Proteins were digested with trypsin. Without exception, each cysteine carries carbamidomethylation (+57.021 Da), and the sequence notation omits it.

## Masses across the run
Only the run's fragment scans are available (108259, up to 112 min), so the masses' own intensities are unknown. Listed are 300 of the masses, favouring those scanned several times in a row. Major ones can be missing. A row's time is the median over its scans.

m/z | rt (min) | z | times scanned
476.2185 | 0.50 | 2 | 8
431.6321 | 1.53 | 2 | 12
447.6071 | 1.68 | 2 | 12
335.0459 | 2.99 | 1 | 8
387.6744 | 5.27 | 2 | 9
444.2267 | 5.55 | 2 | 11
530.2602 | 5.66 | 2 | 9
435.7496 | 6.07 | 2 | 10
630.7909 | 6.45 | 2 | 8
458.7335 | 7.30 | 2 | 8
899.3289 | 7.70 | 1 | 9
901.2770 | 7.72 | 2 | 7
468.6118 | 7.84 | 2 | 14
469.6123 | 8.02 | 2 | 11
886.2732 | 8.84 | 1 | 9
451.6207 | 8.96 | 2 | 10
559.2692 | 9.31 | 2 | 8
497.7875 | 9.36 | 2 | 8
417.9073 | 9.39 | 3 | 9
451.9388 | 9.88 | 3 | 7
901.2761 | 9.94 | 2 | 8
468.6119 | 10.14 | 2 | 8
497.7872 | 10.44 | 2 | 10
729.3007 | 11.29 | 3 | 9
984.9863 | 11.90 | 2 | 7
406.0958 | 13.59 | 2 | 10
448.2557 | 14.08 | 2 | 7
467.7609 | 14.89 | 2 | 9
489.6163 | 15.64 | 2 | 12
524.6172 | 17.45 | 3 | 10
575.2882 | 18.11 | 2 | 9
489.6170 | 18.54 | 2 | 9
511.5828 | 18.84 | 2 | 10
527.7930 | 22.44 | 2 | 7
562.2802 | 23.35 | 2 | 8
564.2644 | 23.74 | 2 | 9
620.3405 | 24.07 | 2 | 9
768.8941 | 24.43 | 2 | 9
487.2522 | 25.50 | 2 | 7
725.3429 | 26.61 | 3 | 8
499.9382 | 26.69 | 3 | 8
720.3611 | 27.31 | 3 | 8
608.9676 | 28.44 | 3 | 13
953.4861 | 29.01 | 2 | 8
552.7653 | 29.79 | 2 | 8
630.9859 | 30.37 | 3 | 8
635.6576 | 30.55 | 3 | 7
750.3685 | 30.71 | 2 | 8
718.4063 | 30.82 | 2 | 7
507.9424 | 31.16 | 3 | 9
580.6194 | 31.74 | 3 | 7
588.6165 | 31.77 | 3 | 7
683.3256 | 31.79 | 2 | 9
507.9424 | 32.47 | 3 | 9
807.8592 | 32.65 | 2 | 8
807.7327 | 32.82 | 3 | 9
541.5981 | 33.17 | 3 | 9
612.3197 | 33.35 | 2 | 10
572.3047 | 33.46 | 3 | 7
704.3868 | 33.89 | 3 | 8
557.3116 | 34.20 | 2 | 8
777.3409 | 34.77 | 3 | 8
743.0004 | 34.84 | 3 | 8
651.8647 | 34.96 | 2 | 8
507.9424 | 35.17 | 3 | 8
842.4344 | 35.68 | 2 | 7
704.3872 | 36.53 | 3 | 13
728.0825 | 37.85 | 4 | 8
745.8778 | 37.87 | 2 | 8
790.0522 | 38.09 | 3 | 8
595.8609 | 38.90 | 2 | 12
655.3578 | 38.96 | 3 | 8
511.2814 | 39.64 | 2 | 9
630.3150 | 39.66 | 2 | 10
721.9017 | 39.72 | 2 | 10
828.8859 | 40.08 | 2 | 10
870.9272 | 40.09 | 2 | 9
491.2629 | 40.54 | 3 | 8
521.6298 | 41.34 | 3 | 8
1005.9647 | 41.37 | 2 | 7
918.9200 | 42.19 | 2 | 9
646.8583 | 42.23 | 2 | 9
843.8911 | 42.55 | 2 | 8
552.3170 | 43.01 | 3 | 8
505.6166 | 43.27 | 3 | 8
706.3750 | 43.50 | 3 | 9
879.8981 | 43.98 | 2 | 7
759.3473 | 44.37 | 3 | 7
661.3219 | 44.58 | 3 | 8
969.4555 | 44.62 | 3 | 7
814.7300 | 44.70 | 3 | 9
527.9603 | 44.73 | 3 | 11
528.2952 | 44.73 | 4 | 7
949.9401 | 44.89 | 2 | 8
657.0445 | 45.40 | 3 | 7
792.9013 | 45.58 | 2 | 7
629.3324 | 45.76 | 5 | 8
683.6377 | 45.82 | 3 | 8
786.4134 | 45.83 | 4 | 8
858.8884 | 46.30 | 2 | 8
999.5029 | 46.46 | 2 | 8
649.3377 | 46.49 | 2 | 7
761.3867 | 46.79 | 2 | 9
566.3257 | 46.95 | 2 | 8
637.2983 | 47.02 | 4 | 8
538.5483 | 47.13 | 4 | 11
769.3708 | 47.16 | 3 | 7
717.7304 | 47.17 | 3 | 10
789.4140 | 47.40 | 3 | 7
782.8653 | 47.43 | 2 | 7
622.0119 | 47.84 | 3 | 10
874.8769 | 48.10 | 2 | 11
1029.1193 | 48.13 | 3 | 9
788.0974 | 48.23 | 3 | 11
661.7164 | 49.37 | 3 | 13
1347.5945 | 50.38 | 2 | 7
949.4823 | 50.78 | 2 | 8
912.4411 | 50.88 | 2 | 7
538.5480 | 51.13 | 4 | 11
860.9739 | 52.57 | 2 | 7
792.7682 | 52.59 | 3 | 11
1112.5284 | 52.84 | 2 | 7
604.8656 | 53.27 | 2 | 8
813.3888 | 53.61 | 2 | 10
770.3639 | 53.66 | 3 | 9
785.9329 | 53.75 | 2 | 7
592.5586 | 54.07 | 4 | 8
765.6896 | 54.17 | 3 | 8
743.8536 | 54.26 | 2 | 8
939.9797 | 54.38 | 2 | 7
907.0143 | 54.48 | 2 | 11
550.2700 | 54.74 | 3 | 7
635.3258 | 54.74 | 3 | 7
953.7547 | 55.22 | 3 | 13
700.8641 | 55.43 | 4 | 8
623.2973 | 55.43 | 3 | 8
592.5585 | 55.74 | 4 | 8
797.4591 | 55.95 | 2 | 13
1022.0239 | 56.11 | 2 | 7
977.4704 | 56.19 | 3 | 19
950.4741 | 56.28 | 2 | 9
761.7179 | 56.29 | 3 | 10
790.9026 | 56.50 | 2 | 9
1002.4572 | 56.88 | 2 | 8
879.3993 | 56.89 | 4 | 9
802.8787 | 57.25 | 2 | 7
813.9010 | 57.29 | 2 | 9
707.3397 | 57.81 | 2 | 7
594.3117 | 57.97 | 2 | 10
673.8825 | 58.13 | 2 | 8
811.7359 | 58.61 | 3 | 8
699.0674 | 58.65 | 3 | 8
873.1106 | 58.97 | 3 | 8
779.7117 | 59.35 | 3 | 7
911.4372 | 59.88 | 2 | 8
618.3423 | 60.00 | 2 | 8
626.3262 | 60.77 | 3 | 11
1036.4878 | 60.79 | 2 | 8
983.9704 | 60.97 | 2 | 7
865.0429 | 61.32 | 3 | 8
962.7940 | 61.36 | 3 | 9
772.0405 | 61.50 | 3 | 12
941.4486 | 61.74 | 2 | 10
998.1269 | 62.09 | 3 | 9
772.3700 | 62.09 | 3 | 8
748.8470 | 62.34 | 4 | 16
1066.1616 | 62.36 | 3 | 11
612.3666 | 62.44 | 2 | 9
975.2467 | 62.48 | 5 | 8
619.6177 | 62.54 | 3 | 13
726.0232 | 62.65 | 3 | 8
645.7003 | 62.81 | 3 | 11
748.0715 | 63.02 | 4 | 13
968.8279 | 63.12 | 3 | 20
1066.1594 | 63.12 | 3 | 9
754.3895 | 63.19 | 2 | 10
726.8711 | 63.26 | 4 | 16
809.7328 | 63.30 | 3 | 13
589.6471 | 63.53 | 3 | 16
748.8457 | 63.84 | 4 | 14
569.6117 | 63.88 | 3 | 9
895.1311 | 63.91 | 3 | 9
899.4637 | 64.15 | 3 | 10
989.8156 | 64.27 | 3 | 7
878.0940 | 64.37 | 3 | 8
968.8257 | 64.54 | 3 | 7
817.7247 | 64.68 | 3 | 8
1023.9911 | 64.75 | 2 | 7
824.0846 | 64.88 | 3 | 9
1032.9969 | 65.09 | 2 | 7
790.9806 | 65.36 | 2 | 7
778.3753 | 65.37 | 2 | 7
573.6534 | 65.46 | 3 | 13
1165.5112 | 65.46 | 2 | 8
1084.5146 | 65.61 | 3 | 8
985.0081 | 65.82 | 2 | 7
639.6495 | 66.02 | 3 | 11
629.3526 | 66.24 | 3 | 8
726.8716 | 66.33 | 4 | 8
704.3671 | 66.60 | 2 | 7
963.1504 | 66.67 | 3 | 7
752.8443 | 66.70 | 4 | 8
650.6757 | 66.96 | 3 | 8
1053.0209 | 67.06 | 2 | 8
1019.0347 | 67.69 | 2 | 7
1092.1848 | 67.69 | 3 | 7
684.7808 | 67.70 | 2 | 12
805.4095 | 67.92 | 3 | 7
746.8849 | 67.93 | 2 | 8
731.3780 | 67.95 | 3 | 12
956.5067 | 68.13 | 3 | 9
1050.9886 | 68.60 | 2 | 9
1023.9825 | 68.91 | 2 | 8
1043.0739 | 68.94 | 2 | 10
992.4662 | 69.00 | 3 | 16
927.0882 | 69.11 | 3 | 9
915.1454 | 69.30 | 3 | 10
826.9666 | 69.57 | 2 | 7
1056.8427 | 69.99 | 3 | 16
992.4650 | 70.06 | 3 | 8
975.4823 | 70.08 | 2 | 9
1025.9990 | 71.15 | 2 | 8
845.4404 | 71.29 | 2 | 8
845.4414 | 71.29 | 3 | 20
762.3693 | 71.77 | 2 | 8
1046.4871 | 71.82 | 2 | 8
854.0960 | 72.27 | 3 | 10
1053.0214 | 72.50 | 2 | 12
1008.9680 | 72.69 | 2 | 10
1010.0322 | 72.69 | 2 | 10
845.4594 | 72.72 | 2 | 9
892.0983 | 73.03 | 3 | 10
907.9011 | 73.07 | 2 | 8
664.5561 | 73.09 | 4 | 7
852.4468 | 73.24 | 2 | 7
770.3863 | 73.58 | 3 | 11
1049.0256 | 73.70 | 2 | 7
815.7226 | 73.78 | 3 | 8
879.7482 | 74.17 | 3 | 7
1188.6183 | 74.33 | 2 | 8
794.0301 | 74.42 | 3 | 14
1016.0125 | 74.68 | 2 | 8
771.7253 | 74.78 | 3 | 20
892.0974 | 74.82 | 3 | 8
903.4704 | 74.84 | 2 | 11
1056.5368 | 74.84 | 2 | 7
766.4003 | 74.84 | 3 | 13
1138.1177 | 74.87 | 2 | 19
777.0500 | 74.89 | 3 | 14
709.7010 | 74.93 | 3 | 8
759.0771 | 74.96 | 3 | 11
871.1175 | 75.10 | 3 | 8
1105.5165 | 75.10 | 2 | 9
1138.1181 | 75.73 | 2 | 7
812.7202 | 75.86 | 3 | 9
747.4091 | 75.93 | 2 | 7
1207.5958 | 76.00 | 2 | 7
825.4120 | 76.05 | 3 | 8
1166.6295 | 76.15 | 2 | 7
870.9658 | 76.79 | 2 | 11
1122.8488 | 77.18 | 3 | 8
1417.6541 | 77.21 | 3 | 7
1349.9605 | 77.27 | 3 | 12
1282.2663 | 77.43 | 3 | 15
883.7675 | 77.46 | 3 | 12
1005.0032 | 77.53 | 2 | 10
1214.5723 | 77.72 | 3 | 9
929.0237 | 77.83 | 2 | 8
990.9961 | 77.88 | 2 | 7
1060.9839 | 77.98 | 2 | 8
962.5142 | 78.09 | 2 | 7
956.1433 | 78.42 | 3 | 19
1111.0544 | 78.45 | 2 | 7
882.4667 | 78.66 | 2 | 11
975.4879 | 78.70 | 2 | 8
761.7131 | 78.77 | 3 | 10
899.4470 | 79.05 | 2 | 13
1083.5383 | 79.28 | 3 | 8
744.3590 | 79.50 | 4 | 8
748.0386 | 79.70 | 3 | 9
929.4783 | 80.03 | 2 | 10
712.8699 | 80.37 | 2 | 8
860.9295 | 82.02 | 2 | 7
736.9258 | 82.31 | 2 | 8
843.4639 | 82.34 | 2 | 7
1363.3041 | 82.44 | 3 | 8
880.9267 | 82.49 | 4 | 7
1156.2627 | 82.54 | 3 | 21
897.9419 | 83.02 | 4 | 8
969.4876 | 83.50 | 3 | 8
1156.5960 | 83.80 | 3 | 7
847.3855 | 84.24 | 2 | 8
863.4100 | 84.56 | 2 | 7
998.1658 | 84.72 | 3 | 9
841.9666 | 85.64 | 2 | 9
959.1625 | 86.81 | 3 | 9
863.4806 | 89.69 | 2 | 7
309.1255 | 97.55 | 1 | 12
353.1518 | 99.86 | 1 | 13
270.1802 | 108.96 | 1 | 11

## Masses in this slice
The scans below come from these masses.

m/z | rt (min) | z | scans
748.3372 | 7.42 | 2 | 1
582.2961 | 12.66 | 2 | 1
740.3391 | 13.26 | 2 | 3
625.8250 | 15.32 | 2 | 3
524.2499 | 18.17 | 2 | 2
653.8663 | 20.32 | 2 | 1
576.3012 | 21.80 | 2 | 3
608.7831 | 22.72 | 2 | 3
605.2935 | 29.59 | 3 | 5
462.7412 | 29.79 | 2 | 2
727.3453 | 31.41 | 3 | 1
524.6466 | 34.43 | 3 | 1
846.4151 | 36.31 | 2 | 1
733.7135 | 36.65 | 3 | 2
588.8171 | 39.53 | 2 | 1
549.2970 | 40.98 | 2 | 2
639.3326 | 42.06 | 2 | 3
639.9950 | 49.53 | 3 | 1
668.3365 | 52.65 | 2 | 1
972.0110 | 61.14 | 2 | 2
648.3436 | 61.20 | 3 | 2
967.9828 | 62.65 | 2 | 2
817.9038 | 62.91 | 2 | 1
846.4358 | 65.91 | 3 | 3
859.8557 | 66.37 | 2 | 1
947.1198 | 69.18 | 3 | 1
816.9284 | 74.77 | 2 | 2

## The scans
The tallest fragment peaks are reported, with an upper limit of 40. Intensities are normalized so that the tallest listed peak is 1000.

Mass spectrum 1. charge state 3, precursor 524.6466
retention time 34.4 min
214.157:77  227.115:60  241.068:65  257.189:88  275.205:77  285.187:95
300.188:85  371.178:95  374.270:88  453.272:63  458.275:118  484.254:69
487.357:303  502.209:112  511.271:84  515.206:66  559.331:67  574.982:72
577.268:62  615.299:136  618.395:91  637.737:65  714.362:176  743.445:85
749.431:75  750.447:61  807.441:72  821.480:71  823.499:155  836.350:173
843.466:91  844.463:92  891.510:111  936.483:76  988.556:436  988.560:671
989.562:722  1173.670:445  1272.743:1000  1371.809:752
Potential peptides:
* SLVVGKPAAMMLVKK (99%)
Peaks accounted for: 275.21 [y2]; 374.27 [y3]; 487.36 [y4]; 618.40 [y5]; 749.43 [y6]; 891.51 [y8]; 988.56 [y9]; 1173.67 [y11]; 1272.74 [y12]; 1371.81 [y13]; 300.19 [b3]; 823.50 [b9]; 285.19 [VGK internal]; 502.21 [PAAMM internal]; 989.56 [y9 iso1]

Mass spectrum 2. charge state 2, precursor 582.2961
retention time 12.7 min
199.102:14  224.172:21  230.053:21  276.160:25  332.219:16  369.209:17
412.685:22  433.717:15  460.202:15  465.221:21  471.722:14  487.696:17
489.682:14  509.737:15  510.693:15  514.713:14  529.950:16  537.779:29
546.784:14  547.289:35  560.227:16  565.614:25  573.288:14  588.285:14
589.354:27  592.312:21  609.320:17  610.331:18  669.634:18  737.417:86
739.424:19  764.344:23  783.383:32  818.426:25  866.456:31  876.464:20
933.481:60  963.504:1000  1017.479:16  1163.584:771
Potential peptides:
* AEPEKIDFSK (99%)
Peaks accounted for: 609.32 [y5]; 737.42 [y6]; 369.21 [y6(2+)]; 866.46 [y7]; 963.50 [y8]; 546.78 [y9(2+)]; 783.38 [b7]; 1017.48 [b9]; 537.78 [y9-H2O(2+)]; 573.29 [p-H2O(2+)]; 1163.58 [p]

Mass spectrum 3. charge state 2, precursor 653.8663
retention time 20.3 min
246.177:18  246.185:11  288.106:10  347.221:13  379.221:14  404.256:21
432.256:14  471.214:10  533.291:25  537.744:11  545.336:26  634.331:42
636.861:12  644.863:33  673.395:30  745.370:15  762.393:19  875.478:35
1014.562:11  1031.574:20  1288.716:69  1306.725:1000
Potential peptides:
* KFGVLQTGETVK (99%)
Peaks accounted for: 246.19 [y2]; 347.22 [y3]; 533.29 [y5]; 634.33 [y6]; 762.39 [y7]; 875.48 [y8]; 1031.57 [y10]; 432.26 [b4]; 545.34 [b5]; 673.40 [b6]; 745.37 [y7-NH3]; 1014.56 [y10-NH3]; 379.22 [b7-NH3(2+)]; 644.86 [p-H2O(2+)]; 1306.73 [p]

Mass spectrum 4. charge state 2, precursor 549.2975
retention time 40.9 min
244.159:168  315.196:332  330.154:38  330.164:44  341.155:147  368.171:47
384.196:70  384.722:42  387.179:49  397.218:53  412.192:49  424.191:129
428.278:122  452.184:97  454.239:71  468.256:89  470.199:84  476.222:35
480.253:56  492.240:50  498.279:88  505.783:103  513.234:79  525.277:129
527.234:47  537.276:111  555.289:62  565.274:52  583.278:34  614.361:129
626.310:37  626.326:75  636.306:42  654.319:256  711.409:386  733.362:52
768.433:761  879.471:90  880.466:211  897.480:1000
Potential peptides:
* SLEGPWIAPK (99%)
Peaks accounted for: 244.16 [y2]; 315.20 [y3]; 428.28 [y4]; 614.36 [y5]; 711.41 [y6]; 768.43 [y7]; 384.72 [y7(2+)]; 897.48 [y8]; 505.78 [y9(2+)]; 330.16 [b3]; 387.18 [b4]; 879.47 [y8-H2O]; 397.22 [PWI internal]; 454.24 [GPWI internal]; 468.26 [PWIA internal]; 470.20 [EGPW internal]

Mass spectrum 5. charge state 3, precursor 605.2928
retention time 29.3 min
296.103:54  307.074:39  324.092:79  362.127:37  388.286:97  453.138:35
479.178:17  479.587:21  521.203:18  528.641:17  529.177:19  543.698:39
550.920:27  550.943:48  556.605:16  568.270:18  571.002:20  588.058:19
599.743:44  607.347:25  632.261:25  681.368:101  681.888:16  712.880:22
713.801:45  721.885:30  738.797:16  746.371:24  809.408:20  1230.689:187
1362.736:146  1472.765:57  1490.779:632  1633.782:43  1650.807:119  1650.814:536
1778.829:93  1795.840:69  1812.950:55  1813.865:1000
Potential peptides:
* YCEMSREELLDLKK (90%)
Peaks accounted for: 388.29 [y3]; 1230.69 [y10]; 681.37 [y11(2+)]; 1490.78 [y12]; 1650.81 [y13]; 550.94 [y13(3+)]; 324.09 [b2]; 453.14 [b3]; 599.74 [b9(2+)]; 713.80 [b11(2+)]; 607.35 [y10-NH3(2+)]; 1472.77 [y12-H2O]; 1633.78 [y13-NH3]; 296.10 [a2]; 1813.87 [p]

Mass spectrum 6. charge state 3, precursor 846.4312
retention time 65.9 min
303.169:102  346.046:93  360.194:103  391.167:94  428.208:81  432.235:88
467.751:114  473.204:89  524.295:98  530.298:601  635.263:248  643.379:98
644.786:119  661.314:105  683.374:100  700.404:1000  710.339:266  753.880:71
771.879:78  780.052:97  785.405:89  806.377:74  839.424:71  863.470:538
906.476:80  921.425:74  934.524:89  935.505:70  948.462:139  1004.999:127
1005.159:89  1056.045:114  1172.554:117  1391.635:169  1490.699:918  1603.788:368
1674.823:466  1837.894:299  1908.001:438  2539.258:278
Potential peptides:
* AVEQDYTGKAQDLALAYGLGIGGAR (90%)
Peaks accounted for: 303.17 [y3]; 360.19 [y4]; 530.30 [y6]; 643.38 [y7]; 700.40 [y8]; 863.47 [y9]; 432.24 [y9(2+)]; 934.52 [y10]; 467.75 [y10(2+)]; 524.30 [y11(2+)]; 428.21 [b4]; 710.34 [b13(2+)]; 1490.70 [b14]; 1603.79 [b15]; 1674.82 [b16]; 1837.89 [b17]; 683.37 [y8-NH3]; 644.79 [b12-H2O(2+)]

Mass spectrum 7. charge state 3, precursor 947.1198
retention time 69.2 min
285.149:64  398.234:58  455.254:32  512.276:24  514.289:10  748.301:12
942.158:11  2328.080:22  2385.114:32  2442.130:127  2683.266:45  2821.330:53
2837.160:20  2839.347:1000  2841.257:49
Potential peptides:
* GVQIGGPSGGCLIDDQIDHPLDFDSVK (60%)
* other (40%)
Peaks accounted for: 2328.08 [y21]; 2385.11 [y22]; 2442.13 [y23]; 2683.27 [y25]; 398.23 [b4]; 455.25 [b5]; 512.28 [b6]; 2839.35 [p]

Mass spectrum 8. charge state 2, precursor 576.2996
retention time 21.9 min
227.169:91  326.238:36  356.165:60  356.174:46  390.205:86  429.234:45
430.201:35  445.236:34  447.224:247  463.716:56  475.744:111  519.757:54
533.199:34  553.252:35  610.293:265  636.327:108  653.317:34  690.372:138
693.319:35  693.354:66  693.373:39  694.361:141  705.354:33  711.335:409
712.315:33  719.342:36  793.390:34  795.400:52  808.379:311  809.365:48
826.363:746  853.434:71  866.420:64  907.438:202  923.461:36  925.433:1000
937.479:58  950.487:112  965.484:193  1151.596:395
Potential peptides:
* IIVDTYGGTGR (99%)
Peaks accounted for: 390.21 [y4]; 447.22 [y5]; 610.29 [y6]; 711.34 [y7]; 356.17 [y7(2+)]; 826.36 [y8]; 925.43 [y9]; 519.76 [y10(2+)]; 227.17 [b2]; 326.24 [b3]; 430.20 [y5-NH3]; 693.32 [y7-H2O]; 907.44 [y9-H2O]; 1151.60 [p]

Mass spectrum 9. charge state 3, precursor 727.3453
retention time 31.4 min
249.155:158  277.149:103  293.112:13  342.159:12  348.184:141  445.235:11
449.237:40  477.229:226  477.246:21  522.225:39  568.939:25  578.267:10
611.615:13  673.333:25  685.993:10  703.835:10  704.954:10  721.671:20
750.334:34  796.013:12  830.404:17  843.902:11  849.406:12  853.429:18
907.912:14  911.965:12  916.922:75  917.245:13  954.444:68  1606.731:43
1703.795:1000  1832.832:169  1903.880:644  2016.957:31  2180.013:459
Potential peptides:
* YIAEPGGSVRDDAVIDTCNK (90%)
Peaks accounted for: 522.23 [y4]; 750.33 [y6]; 849.41 [y7]; 1606.73 [y15]; 1703.80 [y16]; 1832.83 [y17]; 916.92 [y17(2+)]; 611.62 [y17(3+)]; 1903.88 [y18]; 2016.96 [y19]; 277.15 [b2]; 348.18 [b3]; 477.23 [b4]; 843.90 [y16-NH3(2+)]; 907.91 [y17-H2O(2+)]; 249.16 [a2]; 449.24 [a4]; 721.67 [p-NH3(3+)]; 2180.01 [p]

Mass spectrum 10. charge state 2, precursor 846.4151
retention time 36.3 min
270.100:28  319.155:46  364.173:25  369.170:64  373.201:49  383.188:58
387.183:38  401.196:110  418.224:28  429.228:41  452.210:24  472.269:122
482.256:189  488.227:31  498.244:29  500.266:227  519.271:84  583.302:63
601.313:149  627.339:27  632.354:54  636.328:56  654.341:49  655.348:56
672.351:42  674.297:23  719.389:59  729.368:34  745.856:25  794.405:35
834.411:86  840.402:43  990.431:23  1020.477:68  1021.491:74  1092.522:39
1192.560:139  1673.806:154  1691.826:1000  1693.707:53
Potential peptides:
* LADTVTAGEDSITVDGK (99%)
Peaks accounted for: 319.16 [y3]; 418.22 [y4]; 519.27 [y5]; 632.35 [y6]; 719.39 [y7]; 834.41 [y8]; 1020.48 [y10]; 1192.56 [y12]; 401.20 [b4]; 500.27 [b5]; 601.31 [b6]; 672.35 [b7]; 729.37 [b8]; 383.19 [b4-H2O]; 482.26 [b5-H2O]; 583.30 [b6-H2O]; 654.34 [b7-H2O]; 840.40 [b9-H2O]; 373.20 [a4]; 472.27 [a5]; 387.18 [ADTV internal]; 429.23 [ITVD internal]

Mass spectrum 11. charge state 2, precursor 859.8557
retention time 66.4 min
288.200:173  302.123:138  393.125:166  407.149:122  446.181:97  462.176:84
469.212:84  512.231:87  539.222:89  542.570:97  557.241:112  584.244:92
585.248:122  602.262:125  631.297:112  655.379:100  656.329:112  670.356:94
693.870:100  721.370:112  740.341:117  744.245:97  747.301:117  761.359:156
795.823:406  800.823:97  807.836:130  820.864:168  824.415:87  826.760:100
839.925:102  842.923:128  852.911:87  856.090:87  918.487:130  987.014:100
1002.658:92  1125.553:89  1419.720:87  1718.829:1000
Potential peptides: no peptide assigned

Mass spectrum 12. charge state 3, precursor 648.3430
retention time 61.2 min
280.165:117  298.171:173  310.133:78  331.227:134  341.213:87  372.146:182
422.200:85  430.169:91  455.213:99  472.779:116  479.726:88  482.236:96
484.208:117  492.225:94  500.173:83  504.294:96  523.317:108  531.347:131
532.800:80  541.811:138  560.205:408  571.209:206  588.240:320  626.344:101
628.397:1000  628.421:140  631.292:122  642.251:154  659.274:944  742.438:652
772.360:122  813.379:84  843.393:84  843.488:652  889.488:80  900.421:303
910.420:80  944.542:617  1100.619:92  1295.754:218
Potential peptides:
* ANDLGVICGVTTNPSLIAK (90%)
Peaks accounted for: 331.23 [y3]; 531.35 [y5]; 628.40 [y6]; 742.44 [y7]; 843.49 [y8]; 944.54 [y9]; 472.78 [y9(2+)]; 1100.62 [y11]; 843.39 [b8]; 900.42 [b9]; 541.81 [y11-H2O(2+)]

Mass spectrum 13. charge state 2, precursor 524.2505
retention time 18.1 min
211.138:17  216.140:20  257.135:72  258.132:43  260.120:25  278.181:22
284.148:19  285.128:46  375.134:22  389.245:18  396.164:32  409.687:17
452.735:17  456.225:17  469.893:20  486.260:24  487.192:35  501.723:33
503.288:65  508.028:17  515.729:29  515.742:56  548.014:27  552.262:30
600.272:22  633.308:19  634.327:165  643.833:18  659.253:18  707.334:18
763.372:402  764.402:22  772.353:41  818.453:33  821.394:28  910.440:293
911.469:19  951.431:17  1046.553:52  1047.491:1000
Potential peptides: no peptide assigned

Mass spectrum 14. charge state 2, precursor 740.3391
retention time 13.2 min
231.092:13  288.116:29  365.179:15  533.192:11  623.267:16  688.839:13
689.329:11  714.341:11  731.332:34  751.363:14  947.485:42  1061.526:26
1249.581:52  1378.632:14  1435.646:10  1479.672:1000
Potential peptides:
* TEGMNPVKEEMSK (99%)
Peaks accounted for: 365.18 [y3]; 623.27 [y5]; 751.36 [y6]; 947.49 [y8]; 1061.53 [y9]; 1249.58 [y11]; 1378.63 [y12]; 288.12 [b3]; 533.19 [b5]; 731.33 [p-H2O(2+)]; 1479.67 [p]

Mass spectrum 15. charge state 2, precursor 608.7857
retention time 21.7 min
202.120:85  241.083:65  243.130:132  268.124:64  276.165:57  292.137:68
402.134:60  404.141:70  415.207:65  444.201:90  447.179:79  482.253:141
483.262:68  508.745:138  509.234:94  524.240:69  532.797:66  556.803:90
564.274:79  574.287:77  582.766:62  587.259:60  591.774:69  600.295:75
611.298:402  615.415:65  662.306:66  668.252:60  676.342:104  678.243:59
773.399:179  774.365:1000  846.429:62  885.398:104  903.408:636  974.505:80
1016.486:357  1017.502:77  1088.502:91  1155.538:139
Potential peptides:
* AEIEYETYAK (99%)
Peaks accounted for: 482.25 [y4]; 611.30 [y5]; 774.37 [y6]; 903.41 [y7]; 1016.49 [y8]; 508.75 [y8(2+)]; 885.40 [y7-H2O]; 564.27 [y9-H2O(2+)]; 243.13 [EI internal]

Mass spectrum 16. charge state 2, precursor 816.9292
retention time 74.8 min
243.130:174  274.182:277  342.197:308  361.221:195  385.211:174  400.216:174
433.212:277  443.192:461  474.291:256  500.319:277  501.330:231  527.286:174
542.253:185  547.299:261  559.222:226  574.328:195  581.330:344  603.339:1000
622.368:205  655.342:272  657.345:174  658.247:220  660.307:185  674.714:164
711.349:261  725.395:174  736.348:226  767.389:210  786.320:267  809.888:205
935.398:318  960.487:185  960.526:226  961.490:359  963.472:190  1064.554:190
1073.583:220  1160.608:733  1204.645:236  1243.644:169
Potential peptides:
* VLEMSIDELELSVR (99%)
Peaks accounted for: 274.18 [y2]; 361.22 [y3]; 474.29 [y4]; 603.34 [y5]; 960.49 [y8]; 1073.58 [y9]; 1160.61 [y10]; 767.39 [y13(2+)]; 342.20 [b3]; 542.25 [b5-H2O]; 655.34 [b6-H2O]

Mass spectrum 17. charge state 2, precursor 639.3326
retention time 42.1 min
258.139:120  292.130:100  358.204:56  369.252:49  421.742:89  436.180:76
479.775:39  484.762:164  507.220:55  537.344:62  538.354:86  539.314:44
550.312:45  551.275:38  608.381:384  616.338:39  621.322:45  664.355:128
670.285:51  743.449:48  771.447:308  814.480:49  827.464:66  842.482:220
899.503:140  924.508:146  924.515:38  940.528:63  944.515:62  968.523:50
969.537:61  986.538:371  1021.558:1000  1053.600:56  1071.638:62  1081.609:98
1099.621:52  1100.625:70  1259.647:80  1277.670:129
Potential peptides:
* LRVPAAYAGSLC (99%)
Peaks accounted for: 292.13 [y2]; 436.18 [y4]; 507.22 [y5]; 670.29 [y6]; 369.25 [b3]; 537.34 [b5]; 608.38 [b6]; 771.45 [b7]; 842.48 [b8]; 421.74 [b8(2+)]; 899.50 [b9]; 986.54 [b10]; 1099.62 [b11]; 550.31 [b11(2+)]; 968.52 [b10-H2O]; 484.76 [b10-H2O(2+)]; 1081.61 [b11-H2O]; 743.45 [a7]; 1100.63 [b11 iso1]

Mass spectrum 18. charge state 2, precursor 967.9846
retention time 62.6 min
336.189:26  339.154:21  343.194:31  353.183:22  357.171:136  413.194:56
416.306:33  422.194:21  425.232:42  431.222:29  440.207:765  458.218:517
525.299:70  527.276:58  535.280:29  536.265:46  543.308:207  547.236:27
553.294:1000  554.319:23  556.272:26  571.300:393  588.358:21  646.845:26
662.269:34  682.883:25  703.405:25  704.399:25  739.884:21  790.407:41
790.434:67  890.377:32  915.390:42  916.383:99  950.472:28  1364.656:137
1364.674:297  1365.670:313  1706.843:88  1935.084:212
Potential peptides:
* DLQTIPADQYSDLLQSK (90%)
Peaks accounted for: 588.36 [y5]; 703.41 [y6]; 790.43 [y7]; 1364.67 [y12]; 1706.84 [y15]; 357.17 [b3]; 458.22 [b4]; 571.30 [b5]; 440.21 [b4-H2O]; 553.29 [b5-H2O]; 543.31 [a5]; 343.19 [LQT internal]; 662.27 [PADQYS internal]; 1365.67 [y12 iso1]

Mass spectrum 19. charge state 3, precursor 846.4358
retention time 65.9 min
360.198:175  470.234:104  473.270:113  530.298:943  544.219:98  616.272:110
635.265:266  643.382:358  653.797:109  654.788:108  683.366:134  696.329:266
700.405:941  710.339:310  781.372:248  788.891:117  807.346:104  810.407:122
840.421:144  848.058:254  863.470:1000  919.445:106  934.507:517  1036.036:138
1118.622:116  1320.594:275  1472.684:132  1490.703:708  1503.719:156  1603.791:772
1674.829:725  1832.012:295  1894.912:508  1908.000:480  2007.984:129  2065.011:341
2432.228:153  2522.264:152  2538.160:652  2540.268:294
Same precursor as scan 6 and at about the same time. Recurring here: scan 6's b15, b16, y4, y6, y7, y8, y9 and y10.
Potential peptides:
* AVEQDYTGKAQDLALAYGLGIGGAR (99%)
Peaks accounted for: 360.20 [y4]; 530.30 [y6]; 643.38 [y7]; 700.41 [y8]; 863.47 [y9]; 934.51 [y10]; 1118.62 [y12]; 1832.01 [y19]; 807.35 [b7]; 653.80 [b12(2+)]; 710.34 [b13(2+)]; 1490.70 [b14]; 1603.79 [b15]; 1674.83 [b16]; 919.45 [b17(2+)]; 1894.91 [b18]; 2007.98 [b19]; 2065.01 [b20]; 1472.68 [b14-H2O]; 840.42 [p-H2O(3+)]

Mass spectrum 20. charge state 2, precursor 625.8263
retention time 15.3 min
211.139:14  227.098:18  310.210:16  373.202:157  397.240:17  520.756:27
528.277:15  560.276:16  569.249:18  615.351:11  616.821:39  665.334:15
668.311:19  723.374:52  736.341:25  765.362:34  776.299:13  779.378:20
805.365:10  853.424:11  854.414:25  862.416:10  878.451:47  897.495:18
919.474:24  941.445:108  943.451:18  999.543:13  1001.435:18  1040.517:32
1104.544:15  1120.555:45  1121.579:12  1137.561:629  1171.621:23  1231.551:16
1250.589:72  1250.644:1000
Potential peptides:
* IPVSMHNVPEK (99%)
Peaks accounted for: 373.20 [y3]; 723.37 [y6]; 854.41 [y7]; 941.45 [y8]; 1040.52 [y9]; 520.76 [y9(2+)]; 1137.56 [y10]; 211.14 [b2]; 310.21 [b3]; 397.24 [b4]; 528.28 [b5]; 665.33 [b6]; 779.38 [b7]; 878.45 [b8]; 1104.54 [b10]; 1120.56 [y10-NH3]; 560.28 [y10-H2O(2+)]; 616.82 [p-H2O(2+)]; 1250.64 [p]

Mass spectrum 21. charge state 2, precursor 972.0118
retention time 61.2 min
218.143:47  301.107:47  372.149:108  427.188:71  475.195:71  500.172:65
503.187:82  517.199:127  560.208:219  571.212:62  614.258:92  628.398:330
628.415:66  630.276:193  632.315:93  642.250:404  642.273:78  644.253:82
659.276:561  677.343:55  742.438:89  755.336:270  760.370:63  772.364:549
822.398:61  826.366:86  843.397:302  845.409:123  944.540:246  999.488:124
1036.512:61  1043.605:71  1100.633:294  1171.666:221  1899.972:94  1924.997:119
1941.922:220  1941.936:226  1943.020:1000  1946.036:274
Same neutral mass as scan 12, at another charge and at about the same time. Recurring here: that scan's b8, y6, y7, y9 and y11.
Potential peptides:
* ANDLGVICGVTTNPSLIAK (90%)
Peaks accounted for: 628.40 [y6]; 742.44 [y7]; 944.54 [y9]; 1043.61 [y10]; 1100.63 [y11]; 843.40 [b8]; 999.49 [b10]; 826.37 [b8-NH3]; 1943.02 [p]

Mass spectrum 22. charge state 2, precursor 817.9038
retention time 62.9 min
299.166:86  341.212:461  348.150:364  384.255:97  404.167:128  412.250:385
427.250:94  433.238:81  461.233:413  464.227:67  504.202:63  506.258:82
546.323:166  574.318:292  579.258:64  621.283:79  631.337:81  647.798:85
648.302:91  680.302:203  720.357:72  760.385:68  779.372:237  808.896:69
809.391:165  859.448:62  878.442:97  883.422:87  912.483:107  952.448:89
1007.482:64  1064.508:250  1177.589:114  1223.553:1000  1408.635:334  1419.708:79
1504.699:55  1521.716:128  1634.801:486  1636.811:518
Potential peptides:
* IINAPENYVDDMLK (99%)
Peaks accounted for: 506.26 [y4]; 621.28 [y5]; 720.36 [y6]; 883.42 [y7]; 1223.55 [y10]; 647.80 [y11(2+)]; 1408.64 [y12]; 1521.72 [y13]; 341.21 [b3]; 412.25 [b4]; 1504.70 [y13-NH3]; 384.26 [a4]; 808.90 [p-H2O(2+)]; 809.39 [p-NH3(2+)]; 1634.80 [p]; 504.20 [PENY internal]; 648.30 [y11(2+) iso1]

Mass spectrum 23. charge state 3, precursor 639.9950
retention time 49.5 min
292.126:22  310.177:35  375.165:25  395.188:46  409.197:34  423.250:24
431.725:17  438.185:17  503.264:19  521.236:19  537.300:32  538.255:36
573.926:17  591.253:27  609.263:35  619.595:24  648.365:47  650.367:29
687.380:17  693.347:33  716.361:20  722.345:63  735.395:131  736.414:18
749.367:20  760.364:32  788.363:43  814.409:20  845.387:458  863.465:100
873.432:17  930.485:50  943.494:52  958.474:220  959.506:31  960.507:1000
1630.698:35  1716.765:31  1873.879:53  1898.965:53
Potential peptides:
* VHPGSFYGLPQSPQLYK (90%)
Peaks accounted for: 310.18 [y2]; 423.25 [y3]; 648.37 [y5]; 735.40 [y6]; 863.47 [y7]; 960.51 [y8]; 537.30 [y9(2+)]; 788.36 [b7]; 845.39 [b8]; 958.47 [b9]; 943.49 [y8-NH3]; 292.13 [GSF internal]; 538.26 [PQSPQ internal]; 609.26 [PGSFYG internal]

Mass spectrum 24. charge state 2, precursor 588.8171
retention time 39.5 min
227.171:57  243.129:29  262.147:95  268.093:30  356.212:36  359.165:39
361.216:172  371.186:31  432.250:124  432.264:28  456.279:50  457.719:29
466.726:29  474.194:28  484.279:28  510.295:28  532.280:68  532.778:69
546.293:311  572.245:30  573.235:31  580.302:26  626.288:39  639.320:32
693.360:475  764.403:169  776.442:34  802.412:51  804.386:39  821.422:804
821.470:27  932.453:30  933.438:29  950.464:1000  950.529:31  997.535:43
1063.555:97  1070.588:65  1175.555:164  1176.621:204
Potential peptides:
* ILEGAFNAVSR (99%)
Peaks accounted for: 262.15 [y2]; 361.22 [y3]; 432.25 [y4]; 546.29 [y5]; 693.36 [y6]; 764.40 [y7]; 821.42 [y8]; 950.46 [y9]; 1063.56 [y10]; 532.28 [y10(2+)]; 227.17 [b2]; 356.21 [b3]; 484.28 [b5]; 804.39 [y8-NH3]; 932.45 [y9-H2O]; 933.44 [y9-NH3]; 466.73 [y9-H2O(2+)]; 456.28 [a5]; 580.30 [p-NH3(2+)]; 1176.62 [p]; 243.13 [LE internal]; 532.78 [y10(2+) iso1]

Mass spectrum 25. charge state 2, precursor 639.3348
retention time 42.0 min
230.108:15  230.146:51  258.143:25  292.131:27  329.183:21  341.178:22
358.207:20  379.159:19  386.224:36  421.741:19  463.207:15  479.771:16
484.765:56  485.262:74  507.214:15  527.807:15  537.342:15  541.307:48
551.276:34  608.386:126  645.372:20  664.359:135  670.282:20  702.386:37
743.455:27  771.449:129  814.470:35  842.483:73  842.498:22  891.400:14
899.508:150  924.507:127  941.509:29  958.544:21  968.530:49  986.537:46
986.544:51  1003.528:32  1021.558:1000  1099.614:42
Same precursor as scan 17 and at about the same time. The peaks in common include that scan's b8, b8(2+), b9, b10, b11, y2, y5 and y6.
Potential peptides:
* LRVPAAYAGSLC (99%)
Peaks accounted for: 292.13 [y2]; 379.16 [y3]; 507.21 [y5]; 670.28 [y6]; 537.34 [b5]; 608.39 [b6]; 771.45 [b7]; 386.22 [b7(2+)]; 842.48 [b8]; 421.74 [b8(2+)]; 899.51 [b9]; 986.54 [b10]; 1099.61 [b11]; 891.40 [y9-H2O]; 968.53 [b10-H2O]; 484.77 [b10-H2O(2+)]; 485.26 [b10-NH3(2+)]; 541.31 [b11-H2O(2+)]; 743.46 [a7]; 958.54 [a10]; 258.14 [GSL internal]

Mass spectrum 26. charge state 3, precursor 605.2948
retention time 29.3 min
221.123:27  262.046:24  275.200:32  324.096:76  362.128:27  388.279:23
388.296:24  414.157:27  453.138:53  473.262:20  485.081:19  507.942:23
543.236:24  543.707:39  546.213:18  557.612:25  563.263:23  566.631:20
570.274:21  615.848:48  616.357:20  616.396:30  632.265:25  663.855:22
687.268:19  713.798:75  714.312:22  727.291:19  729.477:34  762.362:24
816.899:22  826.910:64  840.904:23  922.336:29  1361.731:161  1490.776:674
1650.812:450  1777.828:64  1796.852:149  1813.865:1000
The same precursor as scan 5 and at about the same time. Shared peaks include that scan's b2, b3, b11(2+), y12 and y13.
Potential peptides:
* YCEMSREELLDLKK (99%)
Peaks accounted for: 275.20 [y2]; 616.40 [y5]; 729.48 [y6]; 615.85 [y10(2+)]; 1361.73 [y11]; 1490.78 [y12]; 1650.81 [y13]; 324.10 [b2]; 453.14 [b3]; 414.16 [b6(2+)]; 713.80 [b11(2+)]; 816.90 [y13-H2O(2+)]; 1813.87 [p]

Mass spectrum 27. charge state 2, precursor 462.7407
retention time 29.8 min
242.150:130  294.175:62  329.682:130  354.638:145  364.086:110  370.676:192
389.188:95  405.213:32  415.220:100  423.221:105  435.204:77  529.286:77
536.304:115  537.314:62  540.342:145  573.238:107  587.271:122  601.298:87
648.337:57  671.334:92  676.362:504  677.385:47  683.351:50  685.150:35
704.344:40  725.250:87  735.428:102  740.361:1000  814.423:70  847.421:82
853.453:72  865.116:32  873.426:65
Potential peptides:
* AIGM[Oxidation]IEFK (99%)
Peaks accounted for: 423.22 [y3]; 536.30 [y4]; 683.35 [y5]; 740.36 [y6]; 853.45 [y7]; 242.15 [b3]; 389.19 [b4]; 405.21 [y3-H2O]; 676.36 [y6-CH4SO]

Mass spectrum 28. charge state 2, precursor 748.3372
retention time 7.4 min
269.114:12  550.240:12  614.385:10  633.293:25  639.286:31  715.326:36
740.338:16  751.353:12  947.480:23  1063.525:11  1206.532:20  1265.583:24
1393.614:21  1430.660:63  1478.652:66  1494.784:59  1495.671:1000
Relative to scan 14, this peptide measures about 16.00 Da heavier. The peaks in common include that scan's y6 and y8. Moved by the same mass: scan 14's y11 to 1265.58.
Potential peptides:
* TEGM[Oxidation]NPVKEEMSK (90%)
Peaks accounted for: 751.35 [y6]; 947.48 [y8]; 1265.58 [y11]; 633.29 [y11(2+)]; 1495.67 [p]

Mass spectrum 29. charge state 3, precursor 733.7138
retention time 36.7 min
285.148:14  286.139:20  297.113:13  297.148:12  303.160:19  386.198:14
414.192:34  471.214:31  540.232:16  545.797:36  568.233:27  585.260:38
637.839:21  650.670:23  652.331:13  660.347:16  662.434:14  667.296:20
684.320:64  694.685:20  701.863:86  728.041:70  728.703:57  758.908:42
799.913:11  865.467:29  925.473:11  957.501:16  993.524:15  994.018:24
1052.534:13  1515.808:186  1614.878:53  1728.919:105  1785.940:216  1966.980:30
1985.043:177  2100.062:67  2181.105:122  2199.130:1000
Potential peptides:
* VDAQGNVIQANPGFKPSSEIK (99%)
Peaks accounted for: 660.35 [y6]; 637.84 [y12(2+)]; 701.86 [y13(2+)]; 1515.81 [y14]; 1614.88 [y15]; 1728.92 [y16]; 1785.94 [y17]; 957.50 [y18(2+)]; 1985.04 [y19]; 2100.06 [y20]; 286.14 [b3]; 414.19 [b4]; 471.21 [b5]; 585.26 [b6]; 684.32 [b7]; 925.47 [b9]; 568.23 [b6-NH3]; 667.30 [b7-NH3]; 728.04 [p-NH3(3+)]; 2199.13 [p]

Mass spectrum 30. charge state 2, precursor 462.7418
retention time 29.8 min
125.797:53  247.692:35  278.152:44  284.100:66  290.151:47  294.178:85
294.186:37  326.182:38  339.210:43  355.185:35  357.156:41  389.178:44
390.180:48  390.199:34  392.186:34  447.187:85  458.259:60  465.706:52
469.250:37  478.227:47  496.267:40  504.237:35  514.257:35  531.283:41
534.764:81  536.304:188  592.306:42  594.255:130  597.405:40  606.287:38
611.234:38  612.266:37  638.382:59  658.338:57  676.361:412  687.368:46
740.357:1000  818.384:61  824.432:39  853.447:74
Same precursor as scan 27 and at about the same time. Shared peaks include scan 27's b4, y4, y6 and y7.
Potential peptides:
* AIGM[Oxidation]IEFK (95%)
Peaks accounted for: 294.18 [y2]; 536.30 [y4]; 740.36 [y6]; 853.45 [y7]; 389.18 [b4]; 676.36 [y6-CH4SO]; 390.20 [IEF internal]; 447.19 [GM[Oxidation]IE internal]

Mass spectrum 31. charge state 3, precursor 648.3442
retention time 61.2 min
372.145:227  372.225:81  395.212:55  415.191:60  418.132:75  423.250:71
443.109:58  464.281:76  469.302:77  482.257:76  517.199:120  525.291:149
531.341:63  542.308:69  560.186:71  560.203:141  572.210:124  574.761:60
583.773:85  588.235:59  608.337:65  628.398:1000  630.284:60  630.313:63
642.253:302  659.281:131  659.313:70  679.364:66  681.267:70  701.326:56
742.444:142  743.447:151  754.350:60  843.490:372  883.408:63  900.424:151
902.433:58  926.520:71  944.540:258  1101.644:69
Same neutral mass as scan 21, at another charge and at about the same time. Recurring here: that scan's y6, y7 and y9.
Potential peptides:
* ANDLGVICGVTTNPSLIAK (90%)
Peaks accounted for: 531.34 [y5]; 628.40 [y6]; 742.44 [y7]; 843.49 [y8]; 944.54 [y9]; 900.42 [b9]; 926.52 [y9-H2O]; 542.31 [y11-NH3(2+)]; 883.41 [b9-NH3]

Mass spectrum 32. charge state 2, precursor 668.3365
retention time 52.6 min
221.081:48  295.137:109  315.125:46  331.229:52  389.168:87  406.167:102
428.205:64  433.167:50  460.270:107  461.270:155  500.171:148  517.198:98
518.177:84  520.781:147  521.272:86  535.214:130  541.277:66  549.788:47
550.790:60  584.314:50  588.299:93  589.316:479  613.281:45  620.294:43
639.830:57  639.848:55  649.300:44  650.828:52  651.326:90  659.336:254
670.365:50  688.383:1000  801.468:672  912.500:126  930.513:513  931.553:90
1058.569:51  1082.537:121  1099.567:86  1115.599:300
Potential peptides:
* GYGQEIVEELAK (99%)
Peaks accounted for: 331.23 [y3]; 460.27 [y4]; 589.32 [y5]; 688.38 [y6]; 801.47 [y7]; 930.51 [y8]; 1058.57 [y9]; 1115.60 [y10]; 639.83 [y11(2+)]; 406.17 [b4]; 535.21 [b5]; 670.37 [y6-H2O]; 912.50 [y8-H2O]; 520.78 [y9-H2O(2+)]; 521.27 [y9-NH3(2+)]; 549.79 [y10-NH3(2+)]; 517.20 [b5-H2O]; 518.18 [b5-NH3]; 659.34 [p-H2O(2+)]

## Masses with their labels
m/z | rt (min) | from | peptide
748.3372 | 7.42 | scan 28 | TEGM[Oxidation]NPVKEEMSK
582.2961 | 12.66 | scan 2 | AEPEKIDFSK
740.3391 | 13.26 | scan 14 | TEGMNPVKEEMSK
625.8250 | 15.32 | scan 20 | IPVSMHNVPEK
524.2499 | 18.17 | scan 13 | unassigned
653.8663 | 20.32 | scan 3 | KFGVLQTGETVK
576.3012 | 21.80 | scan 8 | IIVDTYGGTGR
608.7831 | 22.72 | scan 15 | AEIEYETYAK
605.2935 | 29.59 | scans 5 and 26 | YCEMSREELLDLKK
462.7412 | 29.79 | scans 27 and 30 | AIGM[Oxidation]IEFK
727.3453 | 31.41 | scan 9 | YIAEPGGSVRDDAVIDTCNK
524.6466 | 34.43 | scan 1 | SLVVGKPAAMMLVKK
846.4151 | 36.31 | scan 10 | LADTVTAGEDSITVDGK
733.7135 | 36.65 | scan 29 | VDAQGNVIQANPGFKPSSEIK
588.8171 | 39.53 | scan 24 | ILEGAFNAVSR
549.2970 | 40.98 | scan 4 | SLEGPWIAPK
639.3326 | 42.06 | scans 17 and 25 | LRVPAAYAGSLC
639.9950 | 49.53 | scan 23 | VHPGSFYGLPQSPQLYK
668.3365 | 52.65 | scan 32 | GYGQEIVEELAK
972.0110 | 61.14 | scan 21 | ANDLGVICGVTTNPSLIAK
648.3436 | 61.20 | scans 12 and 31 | ANDLGVICGVTTNPSLIAK
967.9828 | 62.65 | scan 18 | DLQTIPADQYSDLLQSK
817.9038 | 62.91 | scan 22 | IINAPENYVDDMLK
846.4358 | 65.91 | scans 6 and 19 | AVEQDYTGKAQDLALAYGLGIGGAR
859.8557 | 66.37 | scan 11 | unassigned
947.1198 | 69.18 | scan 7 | GVQIGGPSGGCLIDDQIDHPLDFDSVK (uncertain)
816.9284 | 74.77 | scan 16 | VLEMSIDELELSVR